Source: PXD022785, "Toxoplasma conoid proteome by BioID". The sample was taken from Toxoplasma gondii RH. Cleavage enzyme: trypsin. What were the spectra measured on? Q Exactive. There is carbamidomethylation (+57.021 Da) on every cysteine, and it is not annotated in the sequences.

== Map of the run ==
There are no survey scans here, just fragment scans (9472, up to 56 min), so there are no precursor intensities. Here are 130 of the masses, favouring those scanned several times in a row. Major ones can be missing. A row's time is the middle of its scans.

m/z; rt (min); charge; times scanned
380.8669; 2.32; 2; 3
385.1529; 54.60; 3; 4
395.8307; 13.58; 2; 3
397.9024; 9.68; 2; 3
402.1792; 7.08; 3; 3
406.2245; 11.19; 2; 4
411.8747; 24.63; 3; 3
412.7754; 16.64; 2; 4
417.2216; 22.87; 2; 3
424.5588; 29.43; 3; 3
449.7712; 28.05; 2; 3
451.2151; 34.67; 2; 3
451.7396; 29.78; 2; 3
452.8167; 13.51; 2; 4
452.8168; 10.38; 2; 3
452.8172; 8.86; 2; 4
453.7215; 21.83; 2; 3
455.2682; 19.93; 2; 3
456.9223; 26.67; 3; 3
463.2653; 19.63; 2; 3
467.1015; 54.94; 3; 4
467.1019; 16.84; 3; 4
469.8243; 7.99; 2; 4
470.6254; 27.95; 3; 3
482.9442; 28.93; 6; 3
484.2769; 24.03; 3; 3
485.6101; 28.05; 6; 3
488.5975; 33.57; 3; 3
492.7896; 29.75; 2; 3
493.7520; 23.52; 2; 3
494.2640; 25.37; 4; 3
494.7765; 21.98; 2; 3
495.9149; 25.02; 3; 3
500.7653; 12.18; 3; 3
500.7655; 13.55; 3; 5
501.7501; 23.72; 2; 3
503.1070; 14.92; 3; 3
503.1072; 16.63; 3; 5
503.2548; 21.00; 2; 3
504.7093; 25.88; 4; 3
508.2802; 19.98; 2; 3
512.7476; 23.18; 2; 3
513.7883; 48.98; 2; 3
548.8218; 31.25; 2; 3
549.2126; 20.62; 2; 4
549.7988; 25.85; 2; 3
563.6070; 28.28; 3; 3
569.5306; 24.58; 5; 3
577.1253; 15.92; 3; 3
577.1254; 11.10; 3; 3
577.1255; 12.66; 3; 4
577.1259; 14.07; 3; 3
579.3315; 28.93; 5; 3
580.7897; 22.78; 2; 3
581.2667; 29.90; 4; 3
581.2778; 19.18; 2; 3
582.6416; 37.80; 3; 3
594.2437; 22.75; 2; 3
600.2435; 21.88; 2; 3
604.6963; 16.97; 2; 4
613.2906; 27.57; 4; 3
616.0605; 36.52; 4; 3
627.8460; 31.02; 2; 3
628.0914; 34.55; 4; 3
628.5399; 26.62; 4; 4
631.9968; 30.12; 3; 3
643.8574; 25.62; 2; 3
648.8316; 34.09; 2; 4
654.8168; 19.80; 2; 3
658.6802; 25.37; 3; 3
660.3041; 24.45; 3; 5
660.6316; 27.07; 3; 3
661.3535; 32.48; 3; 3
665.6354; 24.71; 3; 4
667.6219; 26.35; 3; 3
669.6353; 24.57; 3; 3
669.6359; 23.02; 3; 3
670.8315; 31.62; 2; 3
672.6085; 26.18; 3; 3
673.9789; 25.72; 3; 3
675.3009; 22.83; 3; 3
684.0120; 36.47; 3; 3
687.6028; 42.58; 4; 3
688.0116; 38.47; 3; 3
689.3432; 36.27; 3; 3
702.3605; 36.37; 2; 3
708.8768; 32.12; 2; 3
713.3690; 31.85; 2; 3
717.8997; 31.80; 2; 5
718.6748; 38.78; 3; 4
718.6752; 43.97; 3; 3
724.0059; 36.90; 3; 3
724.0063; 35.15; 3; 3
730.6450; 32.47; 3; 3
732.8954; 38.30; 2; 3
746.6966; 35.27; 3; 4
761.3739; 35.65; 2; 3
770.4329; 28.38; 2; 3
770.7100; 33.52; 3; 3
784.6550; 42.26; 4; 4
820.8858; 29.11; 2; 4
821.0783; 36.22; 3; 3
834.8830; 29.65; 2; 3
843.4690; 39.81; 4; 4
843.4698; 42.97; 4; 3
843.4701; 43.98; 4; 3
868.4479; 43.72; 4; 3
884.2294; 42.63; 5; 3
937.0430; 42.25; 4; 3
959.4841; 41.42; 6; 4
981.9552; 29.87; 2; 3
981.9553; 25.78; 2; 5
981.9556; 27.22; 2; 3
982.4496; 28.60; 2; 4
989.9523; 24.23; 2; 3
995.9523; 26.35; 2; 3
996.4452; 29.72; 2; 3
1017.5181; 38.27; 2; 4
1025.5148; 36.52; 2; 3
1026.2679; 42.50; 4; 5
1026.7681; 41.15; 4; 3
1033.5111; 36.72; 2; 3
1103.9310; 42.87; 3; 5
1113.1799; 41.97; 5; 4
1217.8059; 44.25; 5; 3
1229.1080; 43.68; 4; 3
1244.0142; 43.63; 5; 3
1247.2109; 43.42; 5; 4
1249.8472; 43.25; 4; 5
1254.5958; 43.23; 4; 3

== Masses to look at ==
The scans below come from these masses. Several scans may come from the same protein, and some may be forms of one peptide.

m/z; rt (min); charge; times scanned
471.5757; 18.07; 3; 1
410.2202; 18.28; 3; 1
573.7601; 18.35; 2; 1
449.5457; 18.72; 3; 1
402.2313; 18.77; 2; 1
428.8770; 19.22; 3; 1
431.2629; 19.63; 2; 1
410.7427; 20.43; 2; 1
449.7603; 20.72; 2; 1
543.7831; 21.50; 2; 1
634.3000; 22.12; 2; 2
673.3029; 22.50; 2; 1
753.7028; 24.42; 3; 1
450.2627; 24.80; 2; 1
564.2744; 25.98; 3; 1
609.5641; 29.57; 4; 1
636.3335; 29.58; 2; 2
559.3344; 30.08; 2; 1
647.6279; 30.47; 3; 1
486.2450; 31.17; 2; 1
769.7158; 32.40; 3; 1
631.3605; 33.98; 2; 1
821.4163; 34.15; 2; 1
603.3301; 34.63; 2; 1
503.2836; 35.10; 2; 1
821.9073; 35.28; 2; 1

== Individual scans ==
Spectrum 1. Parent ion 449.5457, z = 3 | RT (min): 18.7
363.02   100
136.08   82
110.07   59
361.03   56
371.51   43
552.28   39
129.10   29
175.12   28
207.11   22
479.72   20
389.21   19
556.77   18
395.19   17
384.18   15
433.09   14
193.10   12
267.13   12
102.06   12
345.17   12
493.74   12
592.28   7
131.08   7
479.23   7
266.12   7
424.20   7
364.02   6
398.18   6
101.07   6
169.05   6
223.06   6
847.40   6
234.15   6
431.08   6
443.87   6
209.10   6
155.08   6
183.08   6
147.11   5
Peptide: YAHQTGHYVDR (prob. 99%)
Source protein: isoleucine--tRNA ligase (TGRH88_023010, A0A7J6KGE0)
Peak identities: y1 +R = 175.12; y3 +VD = 389.21; y4 +Y = 552.28; y5^2+ +H = 345.17; y7 +TG = 847.40; y9^2+ +HQ = 556.77; y9^3+ = 371.51; y10^2+ +A = 592.28; y10^3+ = 395.19; b7^2+ = 398.18; y8-H2O^2+ = 479.23; y8-NH3^2+ = 479.72; a2 = 207.11; prec-NH3^3+ = 443.87; int AH = 209.10; int HQ = 266.12; imm Q = 101.07; imm H = 110.07; imm Y = 136.08

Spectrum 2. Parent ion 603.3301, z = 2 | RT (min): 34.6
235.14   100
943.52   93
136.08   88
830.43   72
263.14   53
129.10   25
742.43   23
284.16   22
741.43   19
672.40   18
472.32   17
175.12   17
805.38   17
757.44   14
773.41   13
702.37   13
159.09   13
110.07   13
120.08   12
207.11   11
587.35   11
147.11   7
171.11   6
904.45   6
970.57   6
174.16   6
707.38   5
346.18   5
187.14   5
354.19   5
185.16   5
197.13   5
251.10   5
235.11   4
Peptide: YVLGADDLALR (prob. 99%)
Source protein: isoleucine--tRNA ligase (TGRH88_023010, A0A7J6KGE0)
Peak identities: y1 +R = 175.12; y4 +LAL = 472.32; y5 +D = 587.35; y6 +D = 702.37; y7 +A = 773.41; y8 +G = 830.43; y9 +L = 943.52; b2 +YV = 263.14; a2 = 235.14; int LG = 171.11; imm Y = 136.08

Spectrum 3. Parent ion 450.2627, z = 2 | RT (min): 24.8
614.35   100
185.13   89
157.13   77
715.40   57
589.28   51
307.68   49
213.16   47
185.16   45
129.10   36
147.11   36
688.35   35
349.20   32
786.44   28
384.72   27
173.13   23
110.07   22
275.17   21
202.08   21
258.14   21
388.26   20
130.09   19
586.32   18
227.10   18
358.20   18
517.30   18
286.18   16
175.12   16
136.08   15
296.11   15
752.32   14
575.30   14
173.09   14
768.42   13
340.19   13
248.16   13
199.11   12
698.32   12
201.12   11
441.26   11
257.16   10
Peptide: LATPEIQK (prob. 99%)
Source protein: Uncharacterized protein (BN1205_003050, V4ZGE3)
Peak identities: y1 +K = 147.11; y2 +Q = 275.17; y3 +I = 388.26; y4 +E = 517.30; y5 +P = 614.35; y5^2+ = 307.68; y6 +T = 715.40; y6^2+ = 358.20; y7 +A = 786.44; b2 +LA = 185.13; b3 +T = 286.18; y1-H2O = 129.10; y1-NH3 = 130.09; y2-H2O = 257.16; y2-NH3 = 258.14; y6-H2O^2+ = 349.20; y7-H2O = 768.42; y7-H2O^2+ = 384.72; a2 = 157.13; prec-H2O^2+ = 441.26; int AT = 173.09; int TP = 199.11; int PE = 227.10; int PEI = 340.19

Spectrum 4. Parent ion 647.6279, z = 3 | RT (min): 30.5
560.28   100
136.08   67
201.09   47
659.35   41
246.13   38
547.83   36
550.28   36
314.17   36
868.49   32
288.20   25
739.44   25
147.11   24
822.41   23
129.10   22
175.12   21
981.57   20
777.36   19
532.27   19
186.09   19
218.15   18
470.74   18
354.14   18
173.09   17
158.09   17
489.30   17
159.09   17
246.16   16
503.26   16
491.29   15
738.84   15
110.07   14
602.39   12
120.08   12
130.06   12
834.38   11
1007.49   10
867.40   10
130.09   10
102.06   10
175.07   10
Peptide: CLTVFHADTEYNSDIR (prob. 60%)
Source protein: isoleucine--tRNA ligase (TGRH88_023010, A0A7J6KGE0), if the peptide is right
Peak identities: y1 +R = 175.12; y2 +I = 288.20; y14^2+ = 834.38; y1-NH3 = 158.09; a2 = 246.13; imm E = 102.06; imm H = 110.07; imm F = 120.08; imm Y = 136.08

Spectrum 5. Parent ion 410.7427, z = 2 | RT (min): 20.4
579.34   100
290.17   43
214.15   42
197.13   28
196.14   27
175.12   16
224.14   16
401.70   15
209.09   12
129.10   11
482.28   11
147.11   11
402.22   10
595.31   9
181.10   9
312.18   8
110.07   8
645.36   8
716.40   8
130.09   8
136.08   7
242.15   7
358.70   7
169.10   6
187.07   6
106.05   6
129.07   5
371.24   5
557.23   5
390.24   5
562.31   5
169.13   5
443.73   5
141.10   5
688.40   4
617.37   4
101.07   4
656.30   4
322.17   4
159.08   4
Peptide: QLPAVHR (prob. 90%)
Source protein: Ribosomal protein L15 (BN1205_069230, B9PN66)
Peak identities: y1 +R = 175.12; y2 +H = 312.18; y4 +AV = 482.28; y5 +P = 579.34; y5^2+ = 290.17; b2 +QL = 242.15; y5-NH3 = 562.31; b2-H2O = 224.14; b3-NH3 = 322.17; a1 = 101.07; a2 = 214.15; int PA-CO = 141.10; int PA = 169.10; imm H = 110.07

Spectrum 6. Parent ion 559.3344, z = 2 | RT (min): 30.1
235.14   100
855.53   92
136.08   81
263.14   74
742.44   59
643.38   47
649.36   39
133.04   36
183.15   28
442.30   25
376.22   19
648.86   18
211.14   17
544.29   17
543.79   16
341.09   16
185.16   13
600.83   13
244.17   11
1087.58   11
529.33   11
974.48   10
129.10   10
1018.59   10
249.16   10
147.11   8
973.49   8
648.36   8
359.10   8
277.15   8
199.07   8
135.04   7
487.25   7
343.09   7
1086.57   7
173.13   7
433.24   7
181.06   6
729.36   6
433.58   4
Peptide: VYLVNSPVVK (prob. 99%)
Source protein: isoleucine--tRNA ligase (TGRH88_023010, A0A7J6KGE0)
Peak identities: y1 +K = 147.11; y4 +PVV = 442.30; y5 +S = 529.33; y6 +N = 643.38; y7 +V = 742.44; y8 +L = 855.53; y9 +Y = 1018.59; b2 +VY = 263.14; b3 +L = 376.22; y1-H2O = 129.10; a2 = 235.14; int YL-CO = 249.16; int YL = 277.15; imm Y = 136.08

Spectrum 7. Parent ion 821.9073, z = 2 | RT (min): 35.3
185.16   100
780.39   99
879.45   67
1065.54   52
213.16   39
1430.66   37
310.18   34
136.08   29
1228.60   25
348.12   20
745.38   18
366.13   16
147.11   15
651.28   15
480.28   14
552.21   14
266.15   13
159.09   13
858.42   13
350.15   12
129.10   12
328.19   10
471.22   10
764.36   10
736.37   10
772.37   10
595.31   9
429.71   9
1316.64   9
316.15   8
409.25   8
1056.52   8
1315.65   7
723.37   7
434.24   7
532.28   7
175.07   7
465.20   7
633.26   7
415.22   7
Peptide: VLN(deam)SYWVGQDAVYK (prob. 99%)
Source protein: Ribosomal protein L15 (BN1205_069230, B9PN66)
Peak identities: y1 +K = 147.11; y2 +Y = 310.18; y3 +V = 409.25; y4 +A = 480.28; y5 +D = 595.31; y6 +Q = 723.37; y7 +G = 780.39; y8 +V = 879.45; y9 +W = 1065.54; y10 +Y = 1228.60; y12 +N(deam)S = 1430.66; y13^2+ +L = 772.37; b2 +VL = 213.16; b3 +N(deam) = 328.19; b4 +S = 415.22; b6 +YW = 764.36; y1-H2O = 129.10; a2 = 185.16; int LN(deam)S = 316.15; int N(deam)SY-H2O = 348.12; int YW = 350.15; int N(deam)SY = 366.13; int N(deam)SYW = 552.21; imm Y = 136.08; imm W = 159.09

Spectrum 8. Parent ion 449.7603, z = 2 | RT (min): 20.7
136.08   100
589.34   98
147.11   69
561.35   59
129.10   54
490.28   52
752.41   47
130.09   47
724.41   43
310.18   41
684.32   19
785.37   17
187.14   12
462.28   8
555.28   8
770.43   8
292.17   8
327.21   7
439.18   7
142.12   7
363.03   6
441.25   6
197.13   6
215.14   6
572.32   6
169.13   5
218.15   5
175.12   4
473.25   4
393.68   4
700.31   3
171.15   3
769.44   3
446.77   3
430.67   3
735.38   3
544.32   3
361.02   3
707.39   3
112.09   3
Peptide: RVAYVYK (prob. 98%)
Source protein: 60s ribosomal protein L33-A, putative (BN1205_002620, B9PR43)
Peak identities: y1 +K = 147.11; y2 +Y = 310.18; b3 +RVA = 327.21; b4 +Y = 490.28; b5 +V = 589.34; b6 +Y = 752.41; y1-H2O = 129.10; y1-NH3 = 130.09; y2-H2O = 292.17; y4-NH3 = 555.28; b4-NH3 = 473.25; b6-NH3 = 735.38; a4 = 462.28; a5 = 561.35; a6 = 724.41; prec-NH3^2+ = 441.25; imm R-NH3 = 112.09; imm Y = 136.08

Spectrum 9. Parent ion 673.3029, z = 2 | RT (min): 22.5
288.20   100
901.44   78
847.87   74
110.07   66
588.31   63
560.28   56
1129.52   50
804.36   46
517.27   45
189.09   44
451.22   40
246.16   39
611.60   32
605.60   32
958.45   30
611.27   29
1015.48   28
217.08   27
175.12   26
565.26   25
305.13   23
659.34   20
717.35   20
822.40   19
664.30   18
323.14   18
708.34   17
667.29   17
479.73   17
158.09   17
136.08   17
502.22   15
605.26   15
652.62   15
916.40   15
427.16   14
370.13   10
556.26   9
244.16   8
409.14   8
Peptide: SEGGGGPSEAGGDLR (prob. 99%)
Source protein: Chorein N-terminal domain-containing protein (TGRH88_015520, A0A7J6KBN8)
Peak identities: y1 +R = 175.12; y2 +L = 288.20; y5 +GGD = 517.27; y6 +A = 588.31; y7 +E = 717.35; y9 +PS = 901.44; y9^2+ = 451.22; y10 +G = 958.45; y10^2+ = 479.73; y11 +G = 1015.48; y13 +GG = 1129.52; y13^2+ = 565.26; b2 +SE = 217.08; y1-NH3 = 158.09; y13-H2O^2+ = 556.26; b5-H2O = 370.13; b6-H2O = 427.16; a2 = 189.09; prec-H2O^2+ = 664.30

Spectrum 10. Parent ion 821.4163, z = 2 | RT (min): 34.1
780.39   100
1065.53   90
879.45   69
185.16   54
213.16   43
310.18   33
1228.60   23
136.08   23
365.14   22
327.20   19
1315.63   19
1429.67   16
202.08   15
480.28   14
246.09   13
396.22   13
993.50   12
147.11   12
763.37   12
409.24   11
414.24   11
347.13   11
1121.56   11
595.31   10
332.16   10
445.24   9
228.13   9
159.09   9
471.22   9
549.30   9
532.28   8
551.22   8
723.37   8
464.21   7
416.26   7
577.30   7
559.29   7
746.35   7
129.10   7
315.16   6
Compared with scan 7, this peptide measures about 0.98 Da lighter. The peaks in common include scan 7's y3, y4, y5, y6, y7, y8, y9 and y10. Moved by the same mass: that scan's b3 to 327.20, b4 to 414.24, b6 to 763.37, y12 to 1429.67.
Peptide: VLNSYWVGQDAVYK (prob. 99%)
Source protein: Ribosomal protein L15 (BN1205_069230, B9PN66)
Peak identities: y1 +K = 147.11; y2 +Y = 310.18; y3 +V = 409.24; y4 +A = 480.28; y5 +D = 595.31; y6 +Q = 723.37; y7 +G = 780.39; y8 +V = 879.45; y9 +W = 1065.53; y10 +Y = 1228.60; y11 +S = 1315.63; y12 +N = 1429.67; b2 +VL = 213.16; b3 +N = 327.20; b4 +S = 414.24; b5 +Y = 577.30; b6 +W = 763.37; y1-H2O = 129.10; b4-H2O = 396.22; b5-H2O = 559.29; b6-NH3 = 746.35; a2 = 185.16; a5 = 549.30; int NS = 202.08; int LN = 228.13; int LNS = 315.16; int NSY-H2O = 347.13; int NSY = 365.14; int NSYW = 551.22; imm Y = 136.08; imm W = 159.09

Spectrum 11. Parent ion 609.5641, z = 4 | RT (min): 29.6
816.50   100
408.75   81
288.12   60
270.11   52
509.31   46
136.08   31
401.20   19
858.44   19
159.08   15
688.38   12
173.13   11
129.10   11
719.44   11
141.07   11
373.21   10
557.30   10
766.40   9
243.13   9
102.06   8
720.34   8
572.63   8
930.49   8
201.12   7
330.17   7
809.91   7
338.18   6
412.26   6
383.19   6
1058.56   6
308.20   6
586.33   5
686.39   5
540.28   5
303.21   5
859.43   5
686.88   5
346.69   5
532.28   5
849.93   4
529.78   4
Peptide: SKVNQYPSCSLLQLEGVNDRK (prob. 99%)
Source protein: 60s ribosomal protein L33-A, putative (BN1205_002620, B9PR43)
Peak identities: y2 +RK = 303.21; y4 +ND = 532.28; y6 +GV = 688.38; y8 +LE = 930.49; y9 +Q = 1058.56; y9^2+ = 529.78; y10^2+ +L = 586.33; y12^2+ +SL = 686.39; y13^2+ +C = 766.40; y14^3+ +S = 540.28; y15^2+ +P = 858.44; y15^3+ = 572.63; b5 = 557.30; b14^2+ = 809.91; y1-H2O = 129.10; y15-NH3^2+ = 849.93; imm E = 102.06; imm Y = 136.08
Probably co-isolated: ASELPPIPPPAK [z=2] - b2 = 159.08; b3 = 288.12; b4 = 401.20; y4 = 412.26; y5 = 509.31; y7 = 719.44; y8 = 816.50

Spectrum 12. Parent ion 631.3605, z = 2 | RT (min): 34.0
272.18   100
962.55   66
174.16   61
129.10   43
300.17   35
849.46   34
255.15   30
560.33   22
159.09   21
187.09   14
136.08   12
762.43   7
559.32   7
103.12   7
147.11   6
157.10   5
Peptide: WIISSTQSLVK (prob. 90%)
Source protein: isoleucine--tRNA ligase (TGRH88_023010, A0A7J6KGE0)
Peak identities: y1 +K = 147.11; y7 = 762.43; y8 +S = 849.46; y9 +I = 962.55; b2 +WI = 300.17; y1-H2O = 129.10; a2 = 272.18; imm W = 159.09

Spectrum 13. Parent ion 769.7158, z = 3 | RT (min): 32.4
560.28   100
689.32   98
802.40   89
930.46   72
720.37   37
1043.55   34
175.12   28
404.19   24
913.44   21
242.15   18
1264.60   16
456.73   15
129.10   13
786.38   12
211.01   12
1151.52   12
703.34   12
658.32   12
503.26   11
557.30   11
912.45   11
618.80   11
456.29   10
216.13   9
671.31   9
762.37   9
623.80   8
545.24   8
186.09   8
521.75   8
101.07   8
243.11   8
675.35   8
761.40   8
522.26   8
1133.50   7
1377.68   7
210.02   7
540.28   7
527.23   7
Against scan 11, this peptide measures about 128.10 Da lighter. Recurring here: that scan's b5. Shifted by that mass: scan 11's y4 to 404.19 (y3 here), y6 to 560.28 (y5 here), y8 to 802.40 (y7 here), y9 to 930.46 (y8 here).
Peptide: SKVNQYPSCSLLQLEGVNDR (prob. 99%)
Source protein: 60s ribosomal protein L33-A, putative (BN1205_002620, B9PR43)
Peak identities: y1 +R = 175.12; y3 +ND = 404.19; y4 +V = 503.26; y5 +G = 560.28; y6 +E = 689.32; y7 +L = 802.40; y8 +Q = 930.46; y9 +L = 1043.55; b2 +SK = 216.13; b5 +VNQ = 557.30; b6 +Y = 720.37; b10 = 1151.52; b11 +L = 1264.60; b12 +L = 1377.68; y6-H2O = 671.31; y8-H2O = 912.45; y8-NH3 = 913.44; y8-H2O^2+ = 456.73; b5-NH3 = 540.28; b6-NH3 = 703.34; b10-H2O = 1133.50; b11-H2O^2+ = 623.80; int LQ = 242.15; int NQ = 243.11; int PSCSL = 545.24; int PSCSLL = 658.32

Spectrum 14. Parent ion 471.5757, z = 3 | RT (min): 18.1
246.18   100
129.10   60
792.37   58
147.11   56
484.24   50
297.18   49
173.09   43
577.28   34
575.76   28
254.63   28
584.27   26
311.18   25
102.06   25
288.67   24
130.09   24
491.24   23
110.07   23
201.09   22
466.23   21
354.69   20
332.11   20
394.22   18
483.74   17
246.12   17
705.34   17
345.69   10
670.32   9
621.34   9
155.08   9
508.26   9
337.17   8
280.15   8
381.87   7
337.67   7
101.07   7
Peptide: KQHNLSQTDDVK (prob. 99%)
Source protein: isoleucine--tRNA ligase (TGRH88_023010, A0A7J6KGE0)
Peak identities: y1 +K = 147.11; y2 +V = 246.18; y5 +TDD = 577.28; y6 +Q = 705.34; y7 +S = 792.37; b3 +KQH = 394.22; b4 +N = 508.26; b4^2+ = 254.63; b5 +L = 621.34; b5^2+ = 311.18; b6^2+ +S = 354.69; b10^2+ = 584.27; y1-H2O = 129.10; y1-NH3 = 130.09; b4-NH3 = 491.24; b4-NH3^2+ = 246.12; b6-H2O^2+ = 345.69; b10-NH3^2+ = 575.76; int TDD = 332.11; imm Q = 101.07; imm H = 110.07

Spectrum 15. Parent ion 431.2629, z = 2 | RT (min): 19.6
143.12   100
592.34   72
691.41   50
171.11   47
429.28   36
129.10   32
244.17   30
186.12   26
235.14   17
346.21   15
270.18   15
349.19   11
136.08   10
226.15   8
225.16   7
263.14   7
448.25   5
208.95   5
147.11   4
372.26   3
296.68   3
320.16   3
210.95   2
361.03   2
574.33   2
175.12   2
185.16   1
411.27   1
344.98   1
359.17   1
Peptide: GIVYGKPK (prob. 99%)
Source protein: Ribosomal protein L15 (BN1205_069230, B9PN66)
Peak identities: y1 +K = 147.11; y2 +P = 244.17; y3 +K = 372.26; y4 +G = 429.28; y5 +Y = 592.34; y5^2+ = 296.68; y6 +V = 691.41; y6^2+ = 346.21; b2 +GI = 171.11; b3 +V = 270.18; y1-H2O = 129.10; y2-H2O = 226.15; y4-H2O = 411.27; a2 = 143.12; int GK = 186.12; int VY-CO = 235.14; int VY = 263.14; int VYG = 320.16; int YGK = 349.19; int VYGK = 448.25; imm Y = 136.08

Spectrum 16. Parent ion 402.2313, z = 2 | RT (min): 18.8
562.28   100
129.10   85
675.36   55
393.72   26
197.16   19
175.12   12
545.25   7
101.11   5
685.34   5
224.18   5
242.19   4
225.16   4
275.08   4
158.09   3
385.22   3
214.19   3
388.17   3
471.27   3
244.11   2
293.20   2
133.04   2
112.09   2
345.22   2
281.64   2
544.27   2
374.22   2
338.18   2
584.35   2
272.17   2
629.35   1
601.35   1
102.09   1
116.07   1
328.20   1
Peptide: KICGGLR (prob. 98%)
Source protein: Ribosomal protein L15 (BN1205_069230, B9PN66)
Peak identities: y1 +R = 175.12; y3 +GL = 345.22; y5 +CG = 562.28; y5^2+ = 281.64; y6 +I = 675.36; y6^2+ = 338.18; b2 +KI = 242.19; b6 = 629.35; y1-NH3 = 158.09; y3-NH3 = 328.20; y4-NH3 = 385.22; y5-NH3 = 545.25; b2-H2O = 224.18; b2-NH3 = 225.16; a1 = 101.11; a2 = 214.19; a3 = 374.22; a6 = 601.35; prec-NH3^2+ = 393.72; int CGG = 275.08; int ICGG = 388.17; imm R-NH3 = 112.09; imm C(cam) = 133.04

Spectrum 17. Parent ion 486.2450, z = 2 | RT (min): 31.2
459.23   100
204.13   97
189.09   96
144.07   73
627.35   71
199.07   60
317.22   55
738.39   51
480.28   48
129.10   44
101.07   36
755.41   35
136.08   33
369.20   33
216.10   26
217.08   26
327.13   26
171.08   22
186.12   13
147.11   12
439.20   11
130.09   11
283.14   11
Peptide: DTQFYLGK (prob. 99%)
Source protein: 60s ribosomal protein L33-A, putative (BN1205_002620, B9PR43)
Peak identities: y1 +K = 147.11; y2 +G = 204.13; y3 +L = 317.22; y4 +Y = 480.28; y5 +F = 627.35; y6 +Q = 755.41; b2 +DT = 217.08; y1-H2O = 129.10; y1-NH3 = 130.09; y2-H2O = 186.12; y6-NH3 = 738.39; b2-H2O = 199.07; b3-H2O = 327.13; a2 = 189.09; int QFY = 439.20; imm Q = 101.07; imm Y = 136.08

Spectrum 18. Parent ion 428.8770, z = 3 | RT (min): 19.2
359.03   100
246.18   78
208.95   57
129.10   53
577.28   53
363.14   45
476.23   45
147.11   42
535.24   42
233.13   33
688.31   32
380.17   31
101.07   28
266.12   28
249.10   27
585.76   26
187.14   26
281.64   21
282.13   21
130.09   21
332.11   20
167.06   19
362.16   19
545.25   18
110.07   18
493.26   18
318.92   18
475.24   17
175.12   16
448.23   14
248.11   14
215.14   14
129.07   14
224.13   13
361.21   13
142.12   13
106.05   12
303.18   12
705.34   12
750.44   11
Against scan 14, the neutral mass is about 128.10 Da lighter. The peaks in common include scan 14's y1, y2, y5 and y6. Moved by the same mass: that scan's b3 to 266.12 (b2 here), b4 to 380.17 (b3 here), b5 to 493.26 (b4 here).
Peptide: QHNLSQTDDVK (prob. 99%)
Source protein: isoleucine--tRNA ligase (TGRH88_023010, A0A7J6KGE0)
Peak identities: y1 +K = 147.11; y2 +V = 246.18; y3 +D = 361.21; y4 +D = 476.23; y5 +T = 577.28; y6 +Q = 705.34; b2 +QH = 266.12; b3 +N = 380.17; b4 +L = 493.26; y1-H2O = 129.10; y1-NH3 = 130.09; y6-NH3 = 688.31; b2-H2O = 248.11; b2-NH3 = 249.10; b3-H2O = 362.16; b3-NH3 = 363.14; b4-H2O = 475.24; b5-H2O^2+ = 281.64; b5-NH3^2+ = 282.13; a1 = 101.07; int TDD = 332.11; imm H = 110.07

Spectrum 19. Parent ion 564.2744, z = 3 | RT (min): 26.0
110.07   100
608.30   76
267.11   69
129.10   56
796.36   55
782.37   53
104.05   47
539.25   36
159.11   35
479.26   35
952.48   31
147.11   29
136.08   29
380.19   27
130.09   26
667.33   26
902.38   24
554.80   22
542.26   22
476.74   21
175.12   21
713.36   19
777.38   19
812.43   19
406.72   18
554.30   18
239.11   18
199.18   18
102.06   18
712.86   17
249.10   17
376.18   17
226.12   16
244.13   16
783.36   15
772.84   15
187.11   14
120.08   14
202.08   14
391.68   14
Peptide: HEIVEMGIDKYNDK (prob. 99%)
Source protein: isoleucine--tRNA ligase (TGRH88_023010, A0A7J6KGE0)
Peak identities: y1 +K = 147.11; y3 +ND = 376.18; y4 +Y = 539.25; y5 +K = 667.33; y6 +D = 782.37; y6^2+ = 391.68; y8 +GI = 952.48; y8^2+ = 476.74; y9^2+ +M = 542.26; y12^2+ +IVE = 712.86; y13^2+ +E = 777.38; b2 +HE = 267.11; b3 +I = 380.19; b4 +V = 479.26; b5 +E = 608.30; b7 +MG = 796.36; b13^2+ = 772.84; y1-H2O = 129.10; y1-NH3 = 130.09; y2-H2O = 244.13; b2-H2O = 249.10; a2 = 239.11; imm E = 102.06; imm M = 104.05; imm H = 110.07; imm Y = 136.08; y12^2+ isotope = 713.36

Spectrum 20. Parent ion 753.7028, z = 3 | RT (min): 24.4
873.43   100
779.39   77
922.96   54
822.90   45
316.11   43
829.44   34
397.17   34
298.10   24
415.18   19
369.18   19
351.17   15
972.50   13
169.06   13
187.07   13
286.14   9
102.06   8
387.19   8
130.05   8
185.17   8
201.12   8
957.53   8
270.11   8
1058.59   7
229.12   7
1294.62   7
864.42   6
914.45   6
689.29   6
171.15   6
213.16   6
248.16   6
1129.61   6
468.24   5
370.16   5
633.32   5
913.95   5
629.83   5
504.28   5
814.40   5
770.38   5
Peptide: EGEVVTSPSDEATKPVEQQTK (prob. 99%)
Source protein: Uncharacterized protein (BN1205_003050, V4ZGE3)
Peak identities: y2 +TK = 248.16; y4 +QQ = 504.28; y5 +E = 633.32; y7 +PV = 829.44; y8 +K = 957.53; y9 +T = 1058.59; y11^2+ +EA = 629.83; y14^2+ +PSD = 779.39; y15^2+ +S = 822.90; y16^2+ +T = 873.43; y17^2+ +V = 922.96; y18^2+ +V = 972.50; b2 +EG = 187.07; b3 +E = 316.11; b4 +V = 415.18; y14-H2O^2+ = 770.38; y15-NH3^2+ = 814.40; y16-H2O^2+ = 864.42; y17-H2O^2+ = 913.95; y17-NH3^2+ = 914.45; b2-H2O = 169.06; b3-H2O = 298.10; b4-H2O = 397.17; a1 = 102.06; a4 = 387.19; int VT = 201.12; int EV = 229.12; int GEV = 286.14

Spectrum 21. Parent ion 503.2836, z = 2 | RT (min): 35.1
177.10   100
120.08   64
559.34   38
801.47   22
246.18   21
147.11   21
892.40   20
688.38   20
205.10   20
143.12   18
Peptide: GFLEVVDVK (prob. 99%)
Source protein: Uncharacterized protein (BN1205_003050, V4ZGE3)
Peak identities: y1 +K = 147.11; y2 +V = 246.18; y5 +VVD = 559.34; y6 +E = 688.38; y7 +L = 801.47; b2 +GF = 205.10; a2 = 177.10; imm F = 120.08

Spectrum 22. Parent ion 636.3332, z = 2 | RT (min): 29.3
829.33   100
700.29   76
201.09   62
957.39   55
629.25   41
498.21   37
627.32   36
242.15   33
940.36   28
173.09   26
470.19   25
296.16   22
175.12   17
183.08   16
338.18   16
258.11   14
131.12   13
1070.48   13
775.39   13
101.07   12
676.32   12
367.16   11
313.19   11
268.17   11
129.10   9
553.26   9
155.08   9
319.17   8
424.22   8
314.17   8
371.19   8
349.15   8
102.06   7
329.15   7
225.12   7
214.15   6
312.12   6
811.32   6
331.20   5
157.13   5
Peptide: QPGTLVEIDSGR (prob. 90%)
Source protein: Mitochondrial association factor 1 form a1 (MAF1a1, A0A193AUK9)
Peak identities: y1 +R = 175.12; y3 +SG = 319.17; y6 +EID = 676.32; y7 +V = 775.39; b4-NH3 = 367.16; a1 = 101.07; prec-H2O^2+ = 627.32; imm E = 102.06
Probably co-isolated: EALQEAMCYR [z=2] - b2 = 201.09; y2 = 338.18; y3 = 498.21; y4 = 629.25; y5 = 700.29; y6 = 829.33; y7 = 957.39; y8 = 1070.48

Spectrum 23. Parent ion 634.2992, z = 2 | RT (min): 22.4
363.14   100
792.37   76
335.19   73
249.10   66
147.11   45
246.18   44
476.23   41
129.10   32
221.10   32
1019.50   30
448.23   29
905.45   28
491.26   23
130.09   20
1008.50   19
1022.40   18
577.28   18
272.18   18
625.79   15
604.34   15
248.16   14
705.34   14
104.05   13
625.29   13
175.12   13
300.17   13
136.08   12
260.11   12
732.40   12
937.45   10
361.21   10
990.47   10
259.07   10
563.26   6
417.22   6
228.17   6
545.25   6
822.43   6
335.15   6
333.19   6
Against scan 18, this peptide measures about 17.03 Da lighter. The peaks in common include scan 18's y1, y2, y3, y5 and y6. Moved by the same mass: scan 18's b2 to 249.10, b3 to 363.14, b4 to 476.23.
Peptide: (pyro)-QHNLSQTDDVK (prob. 99%)
Source protein: isoleucine--tRNA ligase (TGRH88_023010, A0A7J6KGE0)
Peak identities: y1 +K = 147.11; y2 +V = 246.18; y3 +D = 361.21; y5 +TD = 577.28; y6 +Q = 705.34; y8 +LS = 905.45; y9 +N = 1019.50; b2 +(pyro)-QH = 249.10; b3 +N = 363.14; b4 +L = 476.23; b5 +S = 563.26; b7 +QT = 792.37; y1-H2O = 129.10; y1-NH3 = 130.09; y2-H2O = 228.17; b5-H2O = 545.25; a2 = 221.10; a3 = 335.15; a4 = 448.23; prec-H2O^2+ = 625.29; prec-NH3^2+ = 625.79

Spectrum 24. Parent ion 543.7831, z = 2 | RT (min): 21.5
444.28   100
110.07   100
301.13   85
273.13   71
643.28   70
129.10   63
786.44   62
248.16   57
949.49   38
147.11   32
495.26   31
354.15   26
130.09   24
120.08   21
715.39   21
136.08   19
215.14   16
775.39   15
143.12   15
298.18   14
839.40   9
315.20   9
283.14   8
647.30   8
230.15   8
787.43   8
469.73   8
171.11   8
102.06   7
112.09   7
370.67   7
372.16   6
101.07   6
Peptide: HYAGVDPVTK (prob. 99%)
Source protein: Chorein N-terminal domain-containing protein (TGRH88_015520, A0A7J6KBN8)
Peak identities: y1 +K = 147.11; y2 +T = 248.16; y4 +PV = 444.28; y7 +GVD = 715.39; y8 +A = 786.44; y9 +Y = 949.49; b2 +HY = 301.13; b3 +A = 372.16; b6 +GVD = 643.28; b7^2+ +P = 370.67; b8 +V = 839.40; y1-H2O = 129.10; y1-NH3 = 130.09; y2-H2O = 230.15; b3-H2O = 354.15; a2 = 273.13; int PVT = 298.18; imm H = 110.07; imm Y = 136.08

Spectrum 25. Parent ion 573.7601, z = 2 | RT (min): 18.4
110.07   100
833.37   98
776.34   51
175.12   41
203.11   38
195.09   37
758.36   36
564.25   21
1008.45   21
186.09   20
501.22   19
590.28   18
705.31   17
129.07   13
Peptide: GAGQGADTAEGGR (prob. 99%)
Source protein: Chorein N-terminal domain-containing protein (TGRH88_015520, A0A7J6KBN8)
Peak identities: y1 +R = 175.12; y6 = 590.28; y7 +D = 705.31; y8 +A = 776.34; y9 +G = 833.37; b2 +GA = 129.07; b3 +G = 186.09; y11-NH3^2+ = 501.22

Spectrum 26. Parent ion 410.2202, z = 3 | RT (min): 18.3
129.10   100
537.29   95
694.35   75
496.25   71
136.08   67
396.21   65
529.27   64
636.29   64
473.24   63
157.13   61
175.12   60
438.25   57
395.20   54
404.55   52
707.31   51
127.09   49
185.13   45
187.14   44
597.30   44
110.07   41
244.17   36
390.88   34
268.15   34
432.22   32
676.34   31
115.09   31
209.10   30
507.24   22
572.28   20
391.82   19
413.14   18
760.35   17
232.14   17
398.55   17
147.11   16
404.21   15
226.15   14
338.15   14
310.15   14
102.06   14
Peptide: KTHAPPTTYGR (prob. 99%)
Source protein: RNA recognition motif-containing protein (BN1205_046310, B9PUF4)
Peak identities: y1 +R = 175.12; y2 +G = 232.14; y3 +Y = 395.20; y4 +T = 496.25; y5 +T = 597.30; y6 +P = 694.35; y7^2+ +P = 396.21; b4 = 438.25; b5^2+ +P = 268.15; y6-H2O = 676.34; prec-H2O^3+ = 404.21; int HA = 209.10; int THA = 310.15; imm H = 110.07; imm Y = 136.08

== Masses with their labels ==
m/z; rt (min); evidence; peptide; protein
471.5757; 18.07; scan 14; KQHNLSQTDDVK; isoleucine--tRNA ligase (A0A7J6KGE0)
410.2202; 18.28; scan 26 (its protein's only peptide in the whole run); KTHAPPTTYGR; RNA recognition motif-containing protein (B9PUF4) (rests on one peptide)
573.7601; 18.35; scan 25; GAGQGADTAEGGR; Chorein N-terminal domain-containing protein (A0A7J6KBN8)
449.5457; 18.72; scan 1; YAHQTGHYVDR; isoleucine--tRNA ligase (A0A7J6KGE0)
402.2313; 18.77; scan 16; KICGGLR; Ribosomal protein L15 (B9PN66)
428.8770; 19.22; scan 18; QHNLSQTDDVK; isoleucine--tRNA ligase (A0A7J6KGE0)
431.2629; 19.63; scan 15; GIVYGKPK; Ribosomal protein L15 (B9PN66)
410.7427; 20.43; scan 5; QLPAVHR; Ribosomal protein L15 (B9PN66)
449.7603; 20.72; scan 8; RVAYVYK; 60s ribosomal protein L33-A, putative (B9PR43)
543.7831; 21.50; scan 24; HYAGVDPVTK; Chorein N-terminal domain-containing protein (A0A7J6KBN8)
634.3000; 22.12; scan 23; (pyro)-QHNLSQTDDVK; isoleucine--tRNA ligase (A0A7J6KGE0)
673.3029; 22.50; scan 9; SEGGGGPSEAGGDLR; Chorein N-terminal domain-containing protein (A0A7J6KBN8)
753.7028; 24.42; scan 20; EGEVVTSPSDEATKPVEQQTK; Uncharacterized protein (V4ZGE3)
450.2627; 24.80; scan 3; LATPEIQK; Uncharacterized protein (V4ZGE3)
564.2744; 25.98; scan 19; HEIVEMGIDKYNDK; isoleucine--tRNA ligase (A0A7J6KGE0)
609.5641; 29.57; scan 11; SKVNQYPSCSLLQLEGVNDRK; 60s ribosomal protein L33-A, putative (B9PR43)
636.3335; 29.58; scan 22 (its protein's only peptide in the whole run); QPGTLVEIDSGR; MAF1a1 (rests on one peptide)
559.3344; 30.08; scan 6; VYLVNSPVVK; isoleucine--tRNA ligase (A0A7J6KGE0)
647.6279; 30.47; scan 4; CLTVFHADTEYNSDIR (uncertain); isoleucine--tRNA ligase (A0A7J6KGE0), if the peptide is right
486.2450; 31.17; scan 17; DTQFYLGK; 60s ribosomal protein L33-A, putative (B9PR43)
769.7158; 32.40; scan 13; SKVNQYPSCSLLQLEGVNDR; 60s ribosomal protein L33-A, putative (B9PR43)
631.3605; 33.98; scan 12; WIISSTQSLVK; isoleucine--tRNA ligase (A0A7J6KGE0)
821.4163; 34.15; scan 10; VLNSYWVGQDAVYK; Ribosomal protein L15 (B9PN66)
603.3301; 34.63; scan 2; YVLGADDLALR; isoleucine--tRNA ligase (A0A7J6KGE0)
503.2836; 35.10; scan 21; GFLEVVDVK; Uncharacterized protein (V4ZGE3)
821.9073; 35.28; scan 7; VLN(deam)SYWVGQDAVYK; Ribosomal protein L15 (B9PN66)

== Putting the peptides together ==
- Scans 1, 2, 6, 12, 14, 18, 19 and 23: 7 peptides of isoleucine--tRNA ligase (TGRH88_023010, A0A7J6KGE0). These scans cover residues 217-227, 252-265, 791-800, 862-872, 1103-1113 and 1164-1175 of its 1242 residues. Scan 4 may belong here too.
- Scans 3, 20 and 21: 3 peptides of Uncharacterized protein (BN1205_003050, V4ZGE3). These scans cover residues 53-61, 455-475 and 982-989 of its 1241 residues.
- Scans 5, 7, 10, 15 and 16: 4 peptides of Ribosomal protein L15 (BN1205_069230, B9PN66). These scans cover residues 32-38, 78-85 and 109-129 of its 205 residues.
- Scans 8, 11, 13 and 17: 4 peptides of 60s ribosomal protein L33-A, putative (BN1205_002620, B9PR43). These scans cover residues 24-59 of its 112 residues.
- Scans 9, 24 and 25: 3 peptides of Chorein N-terminal domain-containing protein (TGRH88_015520, A0A7J6KBN8). These scans cover residues 1691-1700, 2091-2105 and 4874-4886 of its 5394 residues.